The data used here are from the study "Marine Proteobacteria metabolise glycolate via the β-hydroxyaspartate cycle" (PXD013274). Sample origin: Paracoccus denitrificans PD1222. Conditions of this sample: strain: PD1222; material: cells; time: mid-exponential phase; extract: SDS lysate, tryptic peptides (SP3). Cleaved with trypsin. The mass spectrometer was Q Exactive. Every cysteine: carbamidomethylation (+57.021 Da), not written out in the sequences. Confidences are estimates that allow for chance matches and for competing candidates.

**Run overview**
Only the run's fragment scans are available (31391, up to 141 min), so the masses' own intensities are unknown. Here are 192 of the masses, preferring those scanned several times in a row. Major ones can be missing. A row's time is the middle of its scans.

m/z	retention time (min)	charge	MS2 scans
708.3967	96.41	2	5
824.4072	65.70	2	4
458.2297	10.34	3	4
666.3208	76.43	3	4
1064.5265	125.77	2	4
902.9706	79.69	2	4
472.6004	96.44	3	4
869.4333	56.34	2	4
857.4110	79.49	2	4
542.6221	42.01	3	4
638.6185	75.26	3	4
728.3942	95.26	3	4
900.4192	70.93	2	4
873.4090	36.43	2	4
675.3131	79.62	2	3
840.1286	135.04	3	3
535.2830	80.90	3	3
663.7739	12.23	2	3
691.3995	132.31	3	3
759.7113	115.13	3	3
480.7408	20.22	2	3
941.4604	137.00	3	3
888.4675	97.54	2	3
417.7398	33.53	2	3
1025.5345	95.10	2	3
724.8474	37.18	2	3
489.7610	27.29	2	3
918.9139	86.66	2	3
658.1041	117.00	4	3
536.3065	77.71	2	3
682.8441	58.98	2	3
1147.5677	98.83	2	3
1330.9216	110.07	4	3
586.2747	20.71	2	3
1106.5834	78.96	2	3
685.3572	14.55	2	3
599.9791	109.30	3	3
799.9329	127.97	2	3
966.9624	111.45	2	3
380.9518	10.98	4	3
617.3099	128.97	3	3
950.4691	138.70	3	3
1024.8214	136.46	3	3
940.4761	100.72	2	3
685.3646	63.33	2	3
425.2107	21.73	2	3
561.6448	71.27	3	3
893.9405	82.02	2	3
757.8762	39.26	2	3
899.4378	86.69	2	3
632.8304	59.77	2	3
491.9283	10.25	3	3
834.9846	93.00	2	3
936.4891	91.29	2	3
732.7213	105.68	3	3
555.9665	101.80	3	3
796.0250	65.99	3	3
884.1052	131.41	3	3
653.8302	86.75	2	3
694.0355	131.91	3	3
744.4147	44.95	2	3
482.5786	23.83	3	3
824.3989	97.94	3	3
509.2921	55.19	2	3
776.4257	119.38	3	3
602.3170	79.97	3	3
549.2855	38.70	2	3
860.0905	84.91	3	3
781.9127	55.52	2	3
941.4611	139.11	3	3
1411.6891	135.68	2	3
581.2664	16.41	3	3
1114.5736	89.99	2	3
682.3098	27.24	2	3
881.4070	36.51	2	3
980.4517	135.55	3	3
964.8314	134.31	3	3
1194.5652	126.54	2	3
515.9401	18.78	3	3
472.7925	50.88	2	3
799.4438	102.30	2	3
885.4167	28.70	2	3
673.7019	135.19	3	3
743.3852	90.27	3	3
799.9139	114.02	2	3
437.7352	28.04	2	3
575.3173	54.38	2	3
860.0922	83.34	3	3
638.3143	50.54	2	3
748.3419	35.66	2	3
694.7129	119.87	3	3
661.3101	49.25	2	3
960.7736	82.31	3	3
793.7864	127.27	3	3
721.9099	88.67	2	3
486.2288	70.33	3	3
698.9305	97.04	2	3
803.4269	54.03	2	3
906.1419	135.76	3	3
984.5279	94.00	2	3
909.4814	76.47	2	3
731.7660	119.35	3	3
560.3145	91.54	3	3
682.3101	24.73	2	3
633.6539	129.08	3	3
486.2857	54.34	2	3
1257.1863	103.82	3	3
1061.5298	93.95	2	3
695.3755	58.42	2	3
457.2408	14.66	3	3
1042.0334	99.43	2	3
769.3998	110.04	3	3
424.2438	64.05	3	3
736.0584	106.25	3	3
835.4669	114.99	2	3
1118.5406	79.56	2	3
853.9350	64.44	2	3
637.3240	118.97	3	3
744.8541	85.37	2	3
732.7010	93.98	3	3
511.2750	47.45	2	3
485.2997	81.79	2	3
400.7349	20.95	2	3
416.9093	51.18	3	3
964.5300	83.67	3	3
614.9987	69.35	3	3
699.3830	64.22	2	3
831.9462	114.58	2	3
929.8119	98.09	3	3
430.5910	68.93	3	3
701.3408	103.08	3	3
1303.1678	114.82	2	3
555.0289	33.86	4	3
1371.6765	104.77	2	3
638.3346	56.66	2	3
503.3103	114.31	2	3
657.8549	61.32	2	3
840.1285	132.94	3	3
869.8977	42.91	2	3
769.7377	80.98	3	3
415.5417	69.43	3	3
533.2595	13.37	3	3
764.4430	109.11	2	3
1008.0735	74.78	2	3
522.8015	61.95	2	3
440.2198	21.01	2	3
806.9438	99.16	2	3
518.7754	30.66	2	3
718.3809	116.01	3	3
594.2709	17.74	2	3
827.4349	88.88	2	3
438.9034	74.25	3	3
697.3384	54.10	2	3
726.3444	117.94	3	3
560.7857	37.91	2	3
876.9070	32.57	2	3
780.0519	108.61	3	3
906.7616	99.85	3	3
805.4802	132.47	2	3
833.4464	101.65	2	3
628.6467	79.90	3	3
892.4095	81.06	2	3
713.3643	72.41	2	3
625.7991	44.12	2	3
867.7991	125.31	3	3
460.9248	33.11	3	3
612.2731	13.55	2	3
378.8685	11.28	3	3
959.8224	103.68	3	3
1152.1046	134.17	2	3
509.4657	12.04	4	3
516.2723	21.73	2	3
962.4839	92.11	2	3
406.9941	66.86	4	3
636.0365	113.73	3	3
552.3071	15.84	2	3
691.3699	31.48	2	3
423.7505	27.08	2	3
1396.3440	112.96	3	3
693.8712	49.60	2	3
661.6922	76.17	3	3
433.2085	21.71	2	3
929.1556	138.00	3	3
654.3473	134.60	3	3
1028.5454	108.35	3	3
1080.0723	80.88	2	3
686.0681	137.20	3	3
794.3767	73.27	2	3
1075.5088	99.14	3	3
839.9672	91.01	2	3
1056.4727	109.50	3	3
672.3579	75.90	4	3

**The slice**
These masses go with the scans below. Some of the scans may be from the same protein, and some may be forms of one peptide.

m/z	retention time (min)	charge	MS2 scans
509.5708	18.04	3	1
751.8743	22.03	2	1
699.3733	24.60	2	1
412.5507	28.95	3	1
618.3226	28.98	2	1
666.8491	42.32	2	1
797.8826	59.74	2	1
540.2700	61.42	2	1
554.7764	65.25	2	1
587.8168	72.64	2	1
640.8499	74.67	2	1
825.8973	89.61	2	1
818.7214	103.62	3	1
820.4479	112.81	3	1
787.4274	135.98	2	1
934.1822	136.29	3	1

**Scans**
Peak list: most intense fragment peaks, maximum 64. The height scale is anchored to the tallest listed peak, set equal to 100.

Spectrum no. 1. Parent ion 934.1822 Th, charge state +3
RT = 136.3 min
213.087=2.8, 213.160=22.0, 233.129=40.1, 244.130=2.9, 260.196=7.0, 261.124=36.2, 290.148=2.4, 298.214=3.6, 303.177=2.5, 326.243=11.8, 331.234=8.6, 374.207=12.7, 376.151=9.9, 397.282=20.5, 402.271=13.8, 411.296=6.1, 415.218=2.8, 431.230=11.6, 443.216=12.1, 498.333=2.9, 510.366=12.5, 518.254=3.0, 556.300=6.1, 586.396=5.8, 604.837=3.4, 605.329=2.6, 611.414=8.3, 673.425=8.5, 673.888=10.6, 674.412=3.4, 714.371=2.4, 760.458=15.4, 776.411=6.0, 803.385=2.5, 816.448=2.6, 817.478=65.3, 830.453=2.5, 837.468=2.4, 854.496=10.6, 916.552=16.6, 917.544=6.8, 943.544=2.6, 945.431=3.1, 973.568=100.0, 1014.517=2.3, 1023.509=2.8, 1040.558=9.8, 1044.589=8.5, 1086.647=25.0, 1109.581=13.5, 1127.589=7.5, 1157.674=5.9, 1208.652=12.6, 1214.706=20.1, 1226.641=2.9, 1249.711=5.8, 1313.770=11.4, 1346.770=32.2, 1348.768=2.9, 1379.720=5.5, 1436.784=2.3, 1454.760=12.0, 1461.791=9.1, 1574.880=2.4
Annotated peaks: y2 +LK 260.196; y3 +A 331.234; y4 +A 402.271; y6 +AI 586.396; y7 +S 673.425; y8 +S 760.458; y9 +G 817.478; y10 +V 916.552; y11 +G 973.568; y12 +L 1086.647; y13 +Y 1249.711; y14 +P 1346.770; y14^2 673.888; y15 +D 1461.791; y16 +L 1574.880; y17^2 +V 837.468; b2 +LV 213.160; b3 +L 326.243; b4 +A 397.282; b5 +L 510.366; b6 +T 611.414; b8 +NE 854.496; b10 +GE 1040.558; b11 +S 1127.589; b14 +VLD 1454.760; y5-NH3 498.333; b11-H2O 1109.581; b12-H2O 1208.652; internal DP 213.087; internal PY-CO 233.129; internal VGS 244.130; internal PY 261.124; internal LAL 298.214; internal PYL 374.207; internal DPY 376.151; internal SVLD 415.218; internal PYLG 431.230
Suggested sequence: LVLALTNEGESVLDPYLGVGSSAIAALK [99%]
Protein: Methyltransferase (Pden_3838, A1B8R0)
Likely co-fragmented peptide: LAEEIVGLTLLEAQELK (2+), giving b4 443.216; b5 556.300; y8 943.544; y9 1044.589; y10 1157.674; y11 1214.706; y12 1313.770

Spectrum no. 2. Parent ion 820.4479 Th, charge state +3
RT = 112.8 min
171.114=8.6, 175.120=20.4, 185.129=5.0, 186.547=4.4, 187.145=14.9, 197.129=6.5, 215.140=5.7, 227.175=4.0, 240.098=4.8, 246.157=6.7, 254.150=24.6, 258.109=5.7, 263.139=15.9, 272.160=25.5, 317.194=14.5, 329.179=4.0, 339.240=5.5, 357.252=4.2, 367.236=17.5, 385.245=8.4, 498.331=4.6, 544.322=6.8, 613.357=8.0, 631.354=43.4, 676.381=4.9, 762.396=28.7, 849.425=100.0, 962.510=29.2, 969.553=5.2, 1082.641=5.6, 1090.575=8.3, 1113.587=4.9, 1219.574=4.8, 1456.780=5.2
Annotated peaks: y1 +R 175.120; y2 +A 246.157; y3 +A 317.194; y5 +NI 544.322; y6 +S 631.354; y7 +M 762.396; y8 +S 849.425; y9 +L 962.510; y10 +Q 1090.575; b2 +GL 171.114; b3 +T 272.160; b4 +L 385.245; b5 +L 498.331; b6 +D 613.357; b10 1082.641; b3-H2O 254.150; b4-H2O 367.236; b13-H2O^2 676.381; a4 357.252; internal IA 185.129; internal LT-CO 187.145; internal LT-H2O 197.129; internal LT 215.140; internal LL 227.175; internal EQ-H2O 240.098; internal EQ 258.109
Suggested sequence: GLTLLDLKDIGTEQLSMSNIAAR [99%]
Protein: Chromosome partitioning protein (Pden_3887, A1B8V9)

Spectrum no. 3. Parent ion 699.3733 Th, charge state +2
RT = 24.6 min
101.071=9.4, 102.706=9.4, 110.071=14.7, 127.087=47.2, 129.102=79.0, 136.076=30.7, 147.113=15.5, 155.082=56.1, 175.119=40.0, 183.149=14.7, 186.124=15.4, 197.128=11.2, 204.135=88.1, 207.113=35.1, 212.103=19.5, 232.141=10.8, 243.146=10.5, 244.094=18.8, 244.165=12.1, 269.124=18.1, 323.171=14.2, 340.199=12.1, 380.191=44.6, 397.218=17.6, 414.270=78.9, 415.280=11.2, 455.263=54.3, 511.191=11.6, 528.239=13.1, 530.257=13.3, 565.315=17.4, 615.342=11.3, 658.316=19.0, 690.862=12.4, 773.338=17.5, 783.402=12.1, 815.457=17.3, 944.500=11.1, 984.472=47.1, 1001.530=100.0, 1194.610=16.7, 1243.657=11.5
Annotated peaks: y1 +K 147.113; y2 +G 204.135; y4 +PL 414.270; y6 +SN 615.342; y8 +LS 815.457; y9 +E 944.500; y10 +G 1001.530; y11^2 +K 565.315; y12 +N 1243.657; b2 +GP 155.082; b3 +N 269.124; b4 +K 397.218; b8 783.402; b10 +SN 984.472; b12 +PL 1194.610; y1-H2O 129.102; y2-H2O 186.124; b4-NH3 380.191; a2 127.087; precursor-NH3^2 690.862; internal PN 212.103; internal NK 243.146; internal PNK 340.199
Suggested sequence: GPNKGELSSNPLGK [99%]
Protein: Methyltransferase (Pden_3838, A1B8R0)

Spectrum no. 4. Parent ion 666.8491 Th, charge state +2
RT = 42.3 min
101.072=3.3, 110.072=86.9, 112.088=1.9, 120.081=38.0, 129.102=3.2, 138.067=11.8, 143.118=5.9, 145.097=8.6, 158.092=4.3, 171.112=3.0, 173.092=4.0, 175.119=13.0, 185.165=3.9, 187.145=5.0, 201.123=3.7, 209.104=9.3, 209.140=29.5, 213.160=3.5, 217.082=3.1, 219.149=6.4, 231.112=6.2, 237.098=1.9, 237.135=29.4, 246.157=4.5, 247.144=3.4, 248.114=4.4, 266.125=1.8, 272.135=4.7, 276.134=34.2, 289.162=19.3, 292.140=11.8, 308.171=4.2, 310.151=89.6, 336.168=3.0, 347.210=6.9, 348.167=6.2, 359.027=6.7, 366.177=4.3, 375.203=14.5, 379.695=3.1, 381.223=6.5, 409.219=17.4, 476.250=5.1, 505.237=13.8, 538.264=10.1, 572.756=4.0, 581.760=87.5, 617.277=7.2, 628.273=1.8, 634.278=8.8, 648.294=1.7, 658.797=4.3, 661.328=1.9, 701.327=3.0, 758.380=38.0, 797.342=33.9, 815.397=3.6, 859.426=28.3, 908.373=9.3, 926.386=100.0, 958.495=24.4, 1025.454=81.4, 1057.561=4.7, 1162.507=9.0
Annotated peaks: y1 +R 175.119; y2 +A 246.157; y6 661.328; y7 +P 758.380; y7^2 379.695; y8 +T 859.426; y10 +VV 1057.561; b3 +GAF 276.134; b4 +V 375.203; b10 958.495; y1-NH3 158.092; a2 101.072; a4 347.210; Imm-R-NH3 112.088; Imm-F 120.081
Suggested sequence: GAFVVTPSAQEAR [99%]
Protein: Transcriptional regulator, GntR family (Pden_0680, A1AZU8)

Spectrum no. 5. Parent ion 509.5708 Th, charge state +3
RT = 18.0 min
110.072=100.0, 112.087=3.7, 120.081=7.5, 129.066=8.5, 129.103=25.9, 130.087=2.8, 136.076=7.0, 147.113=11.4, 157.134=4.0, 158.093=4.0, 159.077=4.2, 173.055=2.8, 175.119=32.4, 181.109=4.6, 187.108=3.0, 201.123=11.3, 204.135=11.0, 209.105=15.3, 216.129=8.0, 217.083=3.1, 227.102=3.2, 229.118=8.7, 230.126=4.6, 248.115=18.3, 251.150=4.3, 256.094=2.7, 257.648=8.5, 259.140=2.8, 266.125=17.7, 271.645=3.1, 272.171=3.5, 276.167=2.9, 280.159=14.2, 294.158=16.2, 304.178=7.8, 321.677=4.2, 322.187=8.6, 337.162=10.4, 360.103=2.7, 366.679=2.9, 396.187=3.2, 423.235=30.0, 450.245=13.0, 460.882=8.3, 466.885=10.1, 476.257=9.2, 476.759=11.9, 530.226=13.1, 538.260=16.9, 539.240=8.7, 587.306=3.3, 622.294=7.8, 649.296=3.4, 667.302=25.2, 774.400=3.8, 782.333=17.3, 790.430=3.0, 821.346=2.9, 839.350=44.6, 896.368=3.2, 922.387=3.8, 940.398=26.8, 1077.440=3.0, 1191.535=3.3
Annotated peaks: y1 +R 175.119; y2 +T 276.167; y3 +F 423.235; y4 +D 538.260; y5 +E 667.302; y6 +D 782.333; y7 +G 839.350; y8 +T 940.398; y9^2 +H 539.240; y12^3 +HAL 466.885; b2 +GA 129.066; b3 +H 266.125; b4 +A 337.162; b5 +L 450.245; b6 +H 587.306; b6^2 294.158; y1-NH3 158.093; y2-NH3 259.140; y5-H2O 649.296; y7-H2O 821.346; y8-H2O 922.387; y9-H2O^2 530.226; y11-H2O^2 622.294; b3-H2O 248.115; internal TG 159.077; internal GD 173.055; internal AH-CO 181.109; internal AH 209.105; internal LH 251.150; internal HAL 322.187; internal DED 360.103; Imm-H 110.072; Imm-R-NH3 112.087; Imm-F 120.081
Suggested sequence: GAHALHTGDEDFTR [99%]
Protein: Short-chain dehydrogenase/reductase SDR (Pden_3542, A1B7W8)

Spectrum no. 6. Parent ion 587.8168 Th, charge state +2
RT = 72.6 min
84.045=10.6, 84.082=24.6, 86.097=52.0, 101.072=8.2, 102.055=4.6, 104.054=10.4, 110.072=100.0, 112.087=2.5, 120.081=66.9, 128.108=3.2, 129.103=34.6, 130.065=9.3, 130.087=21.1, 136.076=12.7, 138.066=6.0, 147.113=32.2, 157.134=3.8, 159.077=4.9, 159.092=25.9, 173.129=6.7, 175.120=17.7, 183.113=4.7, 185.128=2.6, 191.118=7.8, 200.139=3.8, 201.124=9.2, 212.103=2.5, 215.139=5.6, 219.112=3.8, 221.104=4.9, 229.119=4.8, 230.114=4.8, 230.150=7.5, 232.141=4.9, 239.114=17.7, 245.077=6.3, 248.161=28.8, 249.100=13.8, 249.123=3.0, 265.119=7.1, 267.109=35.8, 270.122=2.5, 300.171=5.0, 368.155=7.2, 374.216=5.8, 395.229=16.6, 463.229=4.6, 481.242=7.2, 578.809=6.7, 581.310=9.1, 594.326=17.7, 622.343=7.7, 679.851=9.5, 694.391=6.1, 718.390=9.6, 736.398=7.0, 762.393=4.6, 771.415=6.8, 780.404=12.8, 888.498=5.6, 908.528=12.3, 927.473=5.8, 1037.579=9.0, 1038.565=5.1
Annotated peaks: y1 +K 147.113; y2 +T 248.161; y3 +F 395.229; y4 +W 581.310; y5 +L 694.391; y7 +TI 908.528; b2 +HE 267.109; b3 +T 368.155; b4 +I 481.242; b5 +L 594.326; b6 +W 780.404; b7 +F 927.473; y1-H2O 129.103; y1-NH3 130.087; y2-H2O 230.150; b2-H2O 249.100; b4-H2O 463.229; b6-H2O 762.393; a2 239.114; precursor-H2O^2 578.809; internal TI 215.139; internal FT 249.123; internal LW 300.171; Imm-E-H2O 84.045; Imm-K-NH3 84.082; Imm-L/I 86.097; Imm-E 102.055; Imm-H 110.072; Imm-F 120.081; Imm-W 159.092
Suggested sequence: HETILWFTK [99%]
Protein: Methyltransferase (Pden_3838, A1B8R0)

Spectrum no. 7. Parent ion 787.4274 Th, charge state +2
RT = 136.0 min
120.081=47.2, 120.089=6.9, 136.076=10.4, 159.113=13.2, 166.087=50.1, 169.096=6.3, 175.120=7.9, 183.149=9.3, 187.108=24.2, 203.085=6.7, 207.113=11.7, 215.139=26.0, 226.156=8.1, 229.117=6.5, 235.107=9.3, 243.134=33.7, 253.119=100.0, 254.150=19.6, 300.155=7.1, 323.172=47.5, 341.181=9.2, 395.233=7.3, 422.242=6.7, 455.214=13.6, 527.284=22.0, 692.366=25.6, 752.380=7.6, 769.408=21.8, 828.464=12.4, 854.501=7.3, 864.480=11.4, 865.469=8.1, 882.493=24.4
Annotated peaks: y1 +F 166.087; y2 +S 253.119; y7 692.366; b2 +EL 243.134; b7 769.408; b8 +L 882.493; y2-H2O 235.107; b4-H2O 395.233; b7-NH3 752.380; b8-H2O 864.480; b8-NH3 865.469; a2 215.139; a8 854.501; internal VS-CO 159.113; internal VS-H2O 169.096; internal VS 187.108; internal PGV 254.150; internal IGE 300.155; internal PGVS 341.181; internal PGVSVS 527.284; Imm-F 120.081
Suggested sequence: ELIGELNLPGVSVSF [90%]
Protein: Chromosome partitioning protein (Pden_3887, A1B8V9)

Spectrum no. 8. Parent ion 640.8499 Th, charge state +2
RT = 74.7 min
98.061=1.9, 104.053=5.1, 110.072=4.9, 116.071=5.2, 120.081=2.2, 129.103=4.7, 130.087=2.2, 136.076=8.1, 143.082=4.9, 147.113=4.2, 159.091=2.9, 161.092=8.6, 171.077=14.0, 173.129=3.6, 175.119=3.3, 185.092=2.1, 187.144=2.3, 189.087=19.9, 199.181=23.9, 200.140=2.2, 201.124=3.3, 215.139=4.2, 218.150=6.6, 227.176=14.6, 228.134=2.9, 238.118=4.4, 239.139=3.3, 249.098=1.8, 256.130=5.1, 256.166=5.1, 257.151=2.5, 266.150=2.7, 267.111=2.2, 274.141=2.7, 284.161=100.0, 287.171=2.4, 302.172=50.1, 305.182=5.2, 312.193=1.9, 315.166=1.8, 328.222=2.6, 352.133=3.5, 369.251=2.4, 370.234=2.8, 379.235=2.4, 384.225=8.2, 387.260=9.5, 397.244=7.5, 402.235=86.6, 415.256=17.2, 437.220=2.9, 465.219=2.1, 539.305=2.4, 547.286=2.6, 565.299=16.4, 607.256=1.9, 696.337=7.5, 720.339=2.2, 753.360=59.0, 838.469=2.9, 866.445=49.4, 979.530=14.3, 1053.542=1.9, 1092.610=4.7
Annotated peaks: y1 +K 147.113; y2 +A 218.150; y3 +S 305.182; y4 +P 402.235; y5 +Y 565.299; y6 +M 696.337; y7 +G 753.360; y8 +L 866.445; y9 +I 979.530; y10 +L 1092.610; b2 +ST 189.087; b3 +L 302.172; b4 +I 415.256; y1-H2O 129.103; y1-NH3 130.087; y2-H2O 200.140; y2-NH3 201.124; y3-H2O 287.171; y4-H2O 384.225; y5-H2O 547.286; b2-H2O 171.077; b3-H2O 284.161; b4-H2O 397.244; a2 161.092; a4 387.260; internal PS 185.092; internal TL-CO 187.144; internal LI-CO 199.181; internal TL 215.139; internal LI 227.176; internal PSA-H2O 238.118; internal PSA 256.130; internal TLI 328.222; internal GMY 352.133; internal LGMY 465.219; Imm-M 104.053; Imm-Y 136.076
Suggested sequence: STLILGMYPSAK [99%]
Protein: Transcriptional regulator, GntR family (Pden_0680, A1AZU8)

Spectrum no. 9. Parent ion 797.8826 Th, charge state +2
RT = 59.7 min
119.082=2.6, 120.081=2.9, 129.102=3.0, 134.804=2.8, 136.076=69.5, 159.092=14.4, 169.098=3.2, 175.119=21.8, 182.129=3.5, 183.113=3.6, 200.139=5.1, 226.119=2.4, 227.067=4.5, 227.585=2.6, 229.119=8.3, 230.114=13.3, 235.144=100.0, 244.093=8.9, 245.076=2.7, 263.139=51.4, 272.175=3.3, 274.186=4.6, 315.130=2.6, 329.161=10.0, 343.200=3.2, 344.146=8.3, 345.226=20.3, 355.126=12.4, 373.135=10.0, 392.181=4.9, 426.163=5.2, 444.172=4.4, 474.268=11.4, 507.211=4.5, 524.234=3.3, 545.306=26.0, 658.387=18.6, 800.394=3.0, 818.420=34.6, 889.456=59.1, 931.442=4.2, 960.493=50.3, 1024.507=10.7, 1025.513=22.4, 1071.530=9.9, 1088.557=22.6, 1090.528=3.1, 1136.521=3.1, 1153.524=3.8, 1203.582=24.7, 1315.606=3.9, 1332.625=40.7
Annotated peaks: y1 +R 175.119; y2 +V 274.186; y3 +A 345.226; y4 +E 474.268; y5 +A 545.306; y6 +I 658.387; y7 +C 818.420; y8 +A 889.456; y9 +A 960.493; y10 +Q 1088.557; y11 +D 1203.582; y12 +E 1332.625; b2 +YV 263.139; b3 +E 392.181; b4 +D 507.211; y10-NH3 1071.530; y12-NH3 1315.606; a2 235.144; internal ED-H2O 227.067; internal VE 229.119; internal DQ 244.093; internal ED 245.076; internal DQA 315.130; internal VED 344.146; internal EDQ-H2O 355.126; internal EDQ 373.135; internal EDQA 444.172; Imm-Y 136.076
Suggested sequence: YVEDQAACIAEAVR [99%]
Protein: Methyltransferase (Pden_3838, A1B8R0)

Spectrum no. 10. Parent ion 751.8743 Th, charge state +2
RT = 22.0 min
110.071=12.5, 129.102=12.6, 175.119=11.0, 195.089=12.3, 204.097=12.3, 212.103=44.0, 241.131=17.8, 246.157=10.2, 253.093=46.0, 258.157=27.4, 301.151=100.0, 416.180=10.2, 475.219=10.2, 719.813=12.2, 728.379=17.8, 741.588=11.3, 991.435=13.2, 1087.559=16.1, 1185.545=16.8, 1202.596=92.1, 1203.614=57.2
Annotated peaks: y2 +NA 204.097; y3 +P 301.151; y4 +D 416.180; b2 +TR 258.157; b6 728.379; b9 +PVY 1087.559; b10 +D 1202.596; b2-NH3 241.131; internal PN 212.103; internal PVYD 475.219
Suggested sequence: TRPMNKPVYDPNA [90%]
Protein: Methyltransferase (Pden_3838, A1B8R0)

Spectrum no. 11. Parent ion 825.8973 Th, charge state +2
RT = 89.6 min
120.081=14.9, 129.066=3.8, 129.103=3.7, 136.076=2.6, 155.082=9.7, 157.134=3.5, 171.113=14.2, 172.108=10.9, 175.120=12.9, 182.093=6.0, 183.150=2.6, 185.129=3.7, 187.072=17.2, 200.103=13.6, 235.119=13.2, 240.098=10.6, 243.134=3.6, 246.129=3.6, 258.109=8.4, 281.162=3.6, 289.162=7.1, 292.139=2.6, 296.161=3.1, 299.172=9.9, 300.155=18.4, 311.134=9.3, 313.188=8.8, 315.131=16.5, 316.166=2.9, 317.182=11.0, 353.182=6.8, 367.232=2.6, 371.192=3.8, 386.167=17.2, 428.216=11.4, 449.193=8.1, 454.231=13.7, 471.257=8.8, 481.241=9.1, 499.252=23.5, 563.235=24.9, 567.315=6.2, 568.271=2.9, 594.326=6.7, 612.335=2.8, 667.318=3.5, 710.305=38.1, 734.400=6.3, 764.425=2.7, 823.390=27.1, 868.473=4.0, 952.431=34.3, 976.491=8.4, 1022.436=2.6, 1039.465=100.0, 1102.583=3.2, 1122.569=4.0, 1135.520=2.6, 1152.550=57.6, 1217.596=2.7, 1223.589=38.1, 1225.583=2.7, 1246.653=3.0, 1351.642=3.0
Annotated peaks: y1 +R 175.120; y2 +N 289.162; y3 +C 449.193; y4 +N 563.235; y5 +F 710.305; y6 +L 823.390; y7 +E 952.431; y8 +S 1039.465; y9 +L 1152.550; y10 +A 1223.589; y11 +Q 1351.642; b2 +LG 171.113; b3 +E 300.155; b4 +Q 428.216; b5 +A 499.252; b6 +L 612.335; y8-NH3 1022.436; y9-NH3 1135.520; y11-H2O^2 667.318; b5-H2O 481.241; b6-H2O 594.326; a5 471.257; internal AL-CO 157.134; internal QA-CO 172.108; internal AL 185.129; internal GE 187.072; internal QA 200.103; internal EQ-H2O 240.098; internal EL 243.134; internal EQ 258.109; internal QAL 313.188; internal GEQ 315.131; internal GEQA 386.167; Imm-F 120.081
Suggested sequence: LGEQALSELFNCNR [99%]
Protein: Transcriptional regulator, GntR family (Pden_0680, A1AZU8)

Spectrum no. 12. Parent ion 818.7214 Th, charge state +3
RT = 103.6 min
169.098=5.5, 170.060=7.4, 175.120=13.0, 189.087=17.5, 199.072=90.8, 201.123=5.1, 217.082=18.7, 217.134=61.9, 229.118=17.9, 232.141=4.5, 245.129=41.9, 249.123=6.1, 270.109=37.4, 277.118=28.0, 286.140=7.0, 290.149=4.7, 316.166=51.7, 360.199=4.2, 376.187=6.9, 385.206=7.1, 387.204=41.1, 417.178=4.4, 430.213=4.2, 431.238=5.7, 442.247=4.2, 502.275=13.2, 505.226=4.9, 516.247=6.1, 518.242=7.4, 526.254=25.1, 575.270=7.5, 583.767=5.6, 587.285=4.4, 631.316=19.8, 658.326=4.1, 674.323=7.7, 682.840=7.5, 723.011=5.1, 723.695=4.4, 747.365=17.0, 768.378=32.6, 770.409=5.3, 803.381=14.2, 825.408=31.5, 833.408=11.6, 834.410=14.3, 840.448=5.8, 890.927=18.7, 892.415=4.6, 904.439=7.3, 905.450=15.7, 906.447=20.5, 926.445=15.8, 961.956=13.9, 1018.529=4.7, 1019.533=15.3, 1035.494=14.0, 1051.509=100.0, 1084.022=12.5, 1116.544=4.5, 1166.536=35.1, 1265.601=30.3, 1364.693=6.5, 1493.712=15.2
Annotated peaks: y1 +R 175.120; y2 +G 232.141; y3 +Q 360.199; y4 +A 431.238; y5 +A 502.275; y6 +E 631.316; y6^2 316.166; y7 +H 768.378; y9 +PW 1051.509; y9^2 526.254; y10 +D 1166.536; y10^2 583.767; y11 +V 1265.601; y12^2 +V 682.840; y13 +E 1493.712; y13^2 747.365; y15^2 +GV 825.408; y16^2 +M 890.927; y17^2 +A 926.445; y18^2 +A 961.956; y19^2 +F 1035.494; y20^2 +P 1084.022; b2 +DT 217.082; b7 674.323; b2-H2O 199.072; b3-H2O 270.109; a2 189.087; internal AP 169.098; internal VE-CO 201.123; internal PF-CO 217.134; internal VE 229.118; internal PF 245.129; internal GVE 286.140; internal FAA 290.149; internal GVEV 385.206; internal APFA 387.204; internal MGVE 417.178; internal PFAAM 518.242
Suggested sequence: DTAPFAAMGVEVVDPWHEAAQGR [99%]
Protein: Ribonuclease VapC (vapC, A1B3S3)

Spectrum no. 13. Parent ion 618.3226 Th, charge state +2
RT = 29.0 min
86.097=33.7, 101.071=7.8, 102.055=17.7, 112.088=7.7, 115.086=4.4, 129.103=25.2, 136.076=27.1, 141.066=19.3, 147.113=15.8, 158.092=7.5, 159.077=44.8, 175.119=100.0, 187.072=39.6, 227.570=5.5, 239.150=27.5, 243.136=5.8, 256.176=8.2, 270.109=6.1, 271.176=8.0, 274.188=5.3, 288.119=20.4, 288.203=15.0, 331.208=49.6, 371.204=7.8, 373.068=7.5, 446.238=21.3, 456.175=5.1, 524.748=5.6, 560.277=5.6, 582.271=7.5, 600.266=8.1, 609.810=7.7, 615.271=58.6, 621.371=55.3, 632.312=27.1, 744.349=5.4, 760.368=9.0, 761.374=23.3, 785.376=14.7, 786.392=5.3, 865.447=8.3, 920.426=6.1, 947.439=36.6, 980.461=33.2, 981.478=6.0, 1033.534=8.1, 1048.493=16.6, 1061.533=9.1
Annotated peaks: y1 +R 175.119; y2 +L 288.203; y5 +VAY 621.371; y7 +ED 865.447; y8 +D 980.461; b2 +VR 256.176; b3 +D 371.204; b5 +ED 615.271; b7 +VA 785.376; b9 +YL 1061.533; y1-NH3 158.092; y2-NH3 271.176; y9-NH3^2 560.277; b2-NH3 239.150; a9 1033.534; precursor-NH3^2 609.810; Imm-L/I 86.097; Imm-E 102.055; Imm-R-NH3 112.088; Imm-Y 136.076
Suggested sequence: VRDEDVAYLR [99%]
Protein: Transcriptional regulator, GntR family (Pden_0680, A1AZU8)
Likely co-fragmented peptide: GETGEQWDGVR (2+), giving b2 187.072; y2 274.188; b3 288.119; y3 331.208; y4 446.238; y5 632.312; y6 760.368

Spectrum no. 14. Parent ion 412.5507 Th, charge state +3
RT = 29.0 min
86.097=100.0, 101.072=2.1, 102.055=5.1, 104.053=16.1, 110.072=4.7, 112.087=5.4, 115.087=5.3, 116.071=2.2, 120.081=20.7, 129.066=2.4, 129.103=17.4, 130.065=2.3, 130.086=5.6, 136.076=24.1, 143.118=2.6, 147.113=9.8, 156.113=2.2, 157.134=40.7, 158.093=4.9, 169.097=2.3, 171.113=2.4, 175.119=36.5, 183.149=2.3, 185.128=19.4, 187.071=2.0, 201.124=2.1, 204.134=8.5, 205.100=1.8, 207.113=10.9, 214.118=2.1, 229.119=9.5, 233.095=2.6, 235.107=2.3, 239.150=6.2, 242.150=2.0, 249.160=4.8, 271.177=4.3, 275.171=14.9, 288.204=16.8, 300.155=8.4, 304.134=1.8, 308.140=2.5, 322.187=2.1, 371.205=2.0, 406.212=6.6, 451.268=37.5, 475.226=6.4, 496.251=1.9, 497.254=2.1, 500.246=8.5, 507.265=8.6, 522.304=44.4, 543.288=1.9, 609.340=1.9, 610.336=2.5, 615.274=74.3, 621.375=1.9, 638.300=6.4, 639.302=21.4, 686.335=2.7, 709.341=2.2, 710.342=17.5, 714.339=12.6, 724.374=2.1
Same neutral mass as scan 13, in a different charge state and at about the same time. The peaks in common include scan 13's b3, b5, y1, y2 and y5.
Annotated peaks: y1 +R 175.119; y2 +L 288.204; y3 +Y 451.268; y4 +A 522.304; y5 +V 621.375; b3 +VRD 371.205; b4 +E 500.246; b5 +D 615.274; b5^2 308.140; b6 +V 714.339; y1-NH3 158.093; y2-NH3 271.177; b2-NH3 239.150; b2-NH3^2 120.081; internal VA-CO 143.118; internal VA 171.113; internal AY-CO 207.113; internal AY 235.107; Imm-L/I 86.097; Imm-E 102.055; Imm-R-NH3 112.087; Imm-Y 136.076
Suggested sequence: VRDEDVAYLR [99%]
Protein: Transcriptional regulator, GntR family (Pden_0680, A1AZU8)

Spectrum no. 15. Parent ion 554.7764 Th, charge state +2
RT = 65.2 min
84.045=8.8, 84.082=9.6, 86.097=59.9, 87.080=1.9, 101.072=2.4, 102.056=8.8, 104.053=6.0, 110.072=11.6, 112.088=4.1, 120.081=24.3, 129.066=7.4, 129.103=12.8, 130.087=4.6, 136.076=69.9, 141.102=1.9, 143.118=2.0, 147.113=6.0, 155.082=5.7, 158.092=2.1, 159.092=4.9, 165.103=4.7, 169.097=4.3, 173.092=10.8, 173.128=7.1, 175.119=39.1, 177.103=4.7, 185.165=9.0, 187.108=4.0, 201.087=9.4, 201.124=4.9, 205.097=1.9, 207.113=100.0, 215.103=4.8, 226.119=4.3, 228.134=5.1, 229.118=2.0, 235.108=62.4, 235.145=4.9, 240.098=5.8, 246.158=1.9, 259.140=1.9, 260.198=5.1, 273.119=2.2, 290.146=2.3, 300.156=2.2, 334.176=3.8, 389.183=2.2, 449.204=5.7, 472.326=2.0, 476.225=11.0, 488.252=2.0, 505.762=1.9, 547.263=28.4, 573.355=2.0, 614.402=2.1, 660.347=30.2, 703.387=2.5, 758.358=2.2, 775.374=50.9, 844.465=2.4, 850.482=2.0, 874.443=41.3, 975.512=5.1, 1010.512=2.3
Annotated peaks: y1 +R 175.119; y2 +D 290.146; y3 +W 476.225; y4 +A 547.263; y5 +I 660.347; y6 +D 775.374; y7 +V 874.443; b2 +AY 235.108; b3 +V 334.176; b4 +D 449.204; y1-NH3 158.092; y2-NH3 273.119; a2 207.113; internal VD-CO 187.108; internal DI-CO 201.124; internal VD 215.103; internal DI 229.118; internal DIA 300.156; Imm-L/I 86.097; Imm-R-NH3 112.088; Imm-Y 136.076; Imm-W 159.092
Suggested sequence: AYVDIAWDR [99%]
Protein: Methyltransferase (Pden_3838, A1B8R0)

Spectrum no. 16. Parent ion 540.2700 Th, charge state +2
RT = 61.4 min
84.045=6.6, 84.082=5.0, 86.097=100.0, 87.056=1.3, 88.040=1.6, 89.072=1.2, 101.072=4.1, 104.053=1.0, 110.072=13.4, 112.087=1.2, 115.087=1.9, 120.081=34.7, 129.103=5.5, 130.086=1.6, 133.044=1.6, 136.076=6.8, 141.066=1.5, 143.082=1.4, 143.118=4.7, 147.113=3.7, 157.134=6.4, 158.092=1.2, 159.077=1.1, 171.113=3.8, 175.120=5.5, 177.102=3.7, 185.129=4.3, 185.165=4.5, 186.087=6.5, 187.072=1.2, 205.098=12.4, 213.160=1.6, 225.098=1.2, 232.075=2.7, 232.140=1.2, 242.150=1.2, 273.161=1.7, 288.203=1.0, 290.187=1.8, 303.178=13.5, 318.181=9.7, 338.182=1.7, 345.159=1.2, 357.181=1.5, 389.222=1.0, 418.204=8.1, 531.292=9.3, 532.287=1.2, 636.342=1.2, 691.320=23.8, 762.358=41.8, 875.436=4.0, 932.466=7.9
Annotated peaks: y1 +R 175.120; y2 +G 232.140; y3 +A 303.178; y4 +D 418.204; y5 +L 531.292; y6 +C 691.320; y7 +A 762.358; y8 +I 875.436; y9 +G 932.466; b2 +FG 205.098; b3 +I 318.181; b4 +A 389.222; y1-NH3 158.092; a2 177.102; a3 290.187; internal GI-CO 143.118; internal IA-CO 157.134; internal DA-CO 159.077; internal GI 171.113; internal IA 185.129; internal DA 187.072; internal AC 232.075; internal GIA 242.150; internal IAC 345.159; Imm-L/I 86.097; Imm-D 88.040; Imm-R-NH3 112.087; Imm-F 120.081; Imm-C(cam) 133.044
Suggested sequence: FGIACLDAGR [99%]
Protein: Ribonuclease VapC (vapC, A1B3S3)

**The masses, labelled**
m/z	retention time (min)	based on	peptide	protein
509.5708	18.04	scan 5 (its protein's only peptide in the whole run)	GAHALHTGDEDFTR	Short-chain dehydrogenase/reductase SDR (A1B7W8) (rests on one peptide)
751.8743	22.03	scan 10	TRPMNKPVYDPNA	Methyltransferase (A1B8R0)
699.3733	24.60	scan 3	GPNKGELSSNPLGK	Methyltransferase (A1B8R0)
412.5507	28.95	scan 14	VRDEDVAYLR	Transcriptional regulator, GntR family (A1AZU8)
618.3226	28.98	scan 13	VRDEDVAYLR	Transcriptional regulator, GntR family (A1AZU8)
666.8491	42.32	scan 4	GAFVVTPSAQEAR	Transcriptional regulator, GntR family (A1AZU8)
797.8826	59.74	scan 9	YVEDQAACIAEAVR	Methyltransferase (A1B8R0)
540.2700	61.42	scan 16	FGIACLDAGR	vapC
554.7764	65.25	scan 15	AYVDIAWDR	Methyltransferase (A1B8R0)
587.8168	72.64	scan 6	HETILWFTK	Methyltransferase (A1B8R0)
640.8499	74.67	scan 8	STLILGMYPSAK	Transcriptional regulator, GntR family (A1AZU8)
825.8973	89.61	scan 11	LGEQALSELFNCNR	Transcriptional regulator, GntR family (A1AZU8)
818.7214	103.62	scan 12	DTAPFAAMGVEVVDPWHEAAQGR	vapC
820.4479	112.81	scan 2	GLTLLDLKDIGTEQLSMSNIAAR	Chromosome partitioning protein (A1B8V9)
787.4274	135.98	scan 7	ELIGELNLPGVSVSF	Chromosome partitioning protein (A1B8V9)
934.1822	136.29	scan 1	LVLALTNEGESVLDPYLGVGSSAIAALK	Methyltransferase (A1B8R0)

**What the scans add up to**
- Scans 1, 3, 6, 9, 10 and 15: 6 peptides of Methyltransferase (Pden_3838, A1B8R0). These scans cover residues 87-100, 161-169, 194-207, 240-267, 280-288 and 299-311 of its 311 residues.
- Scans 2 and 7: 2 peptides of Chromosome partitioning protein (Pden_3887, A1B8V9). These scans cover residues 219-241 and 246-260 of its 260 residues.
- Scans 4, 8, 11, 13 and 14: 4 peptides of Transcriptional regulator, GntR family (Pden_0680, A1AZU8). These scans cover residues 28-41, 64-76, 97-106 and 155-166 of its 226 residues.
- Scans 12 and 16: 2 peptides of Ribonuclease VapC (vapC, A1B3S3). These scans cover residues 45-54 and 122-144 of its 144 residues.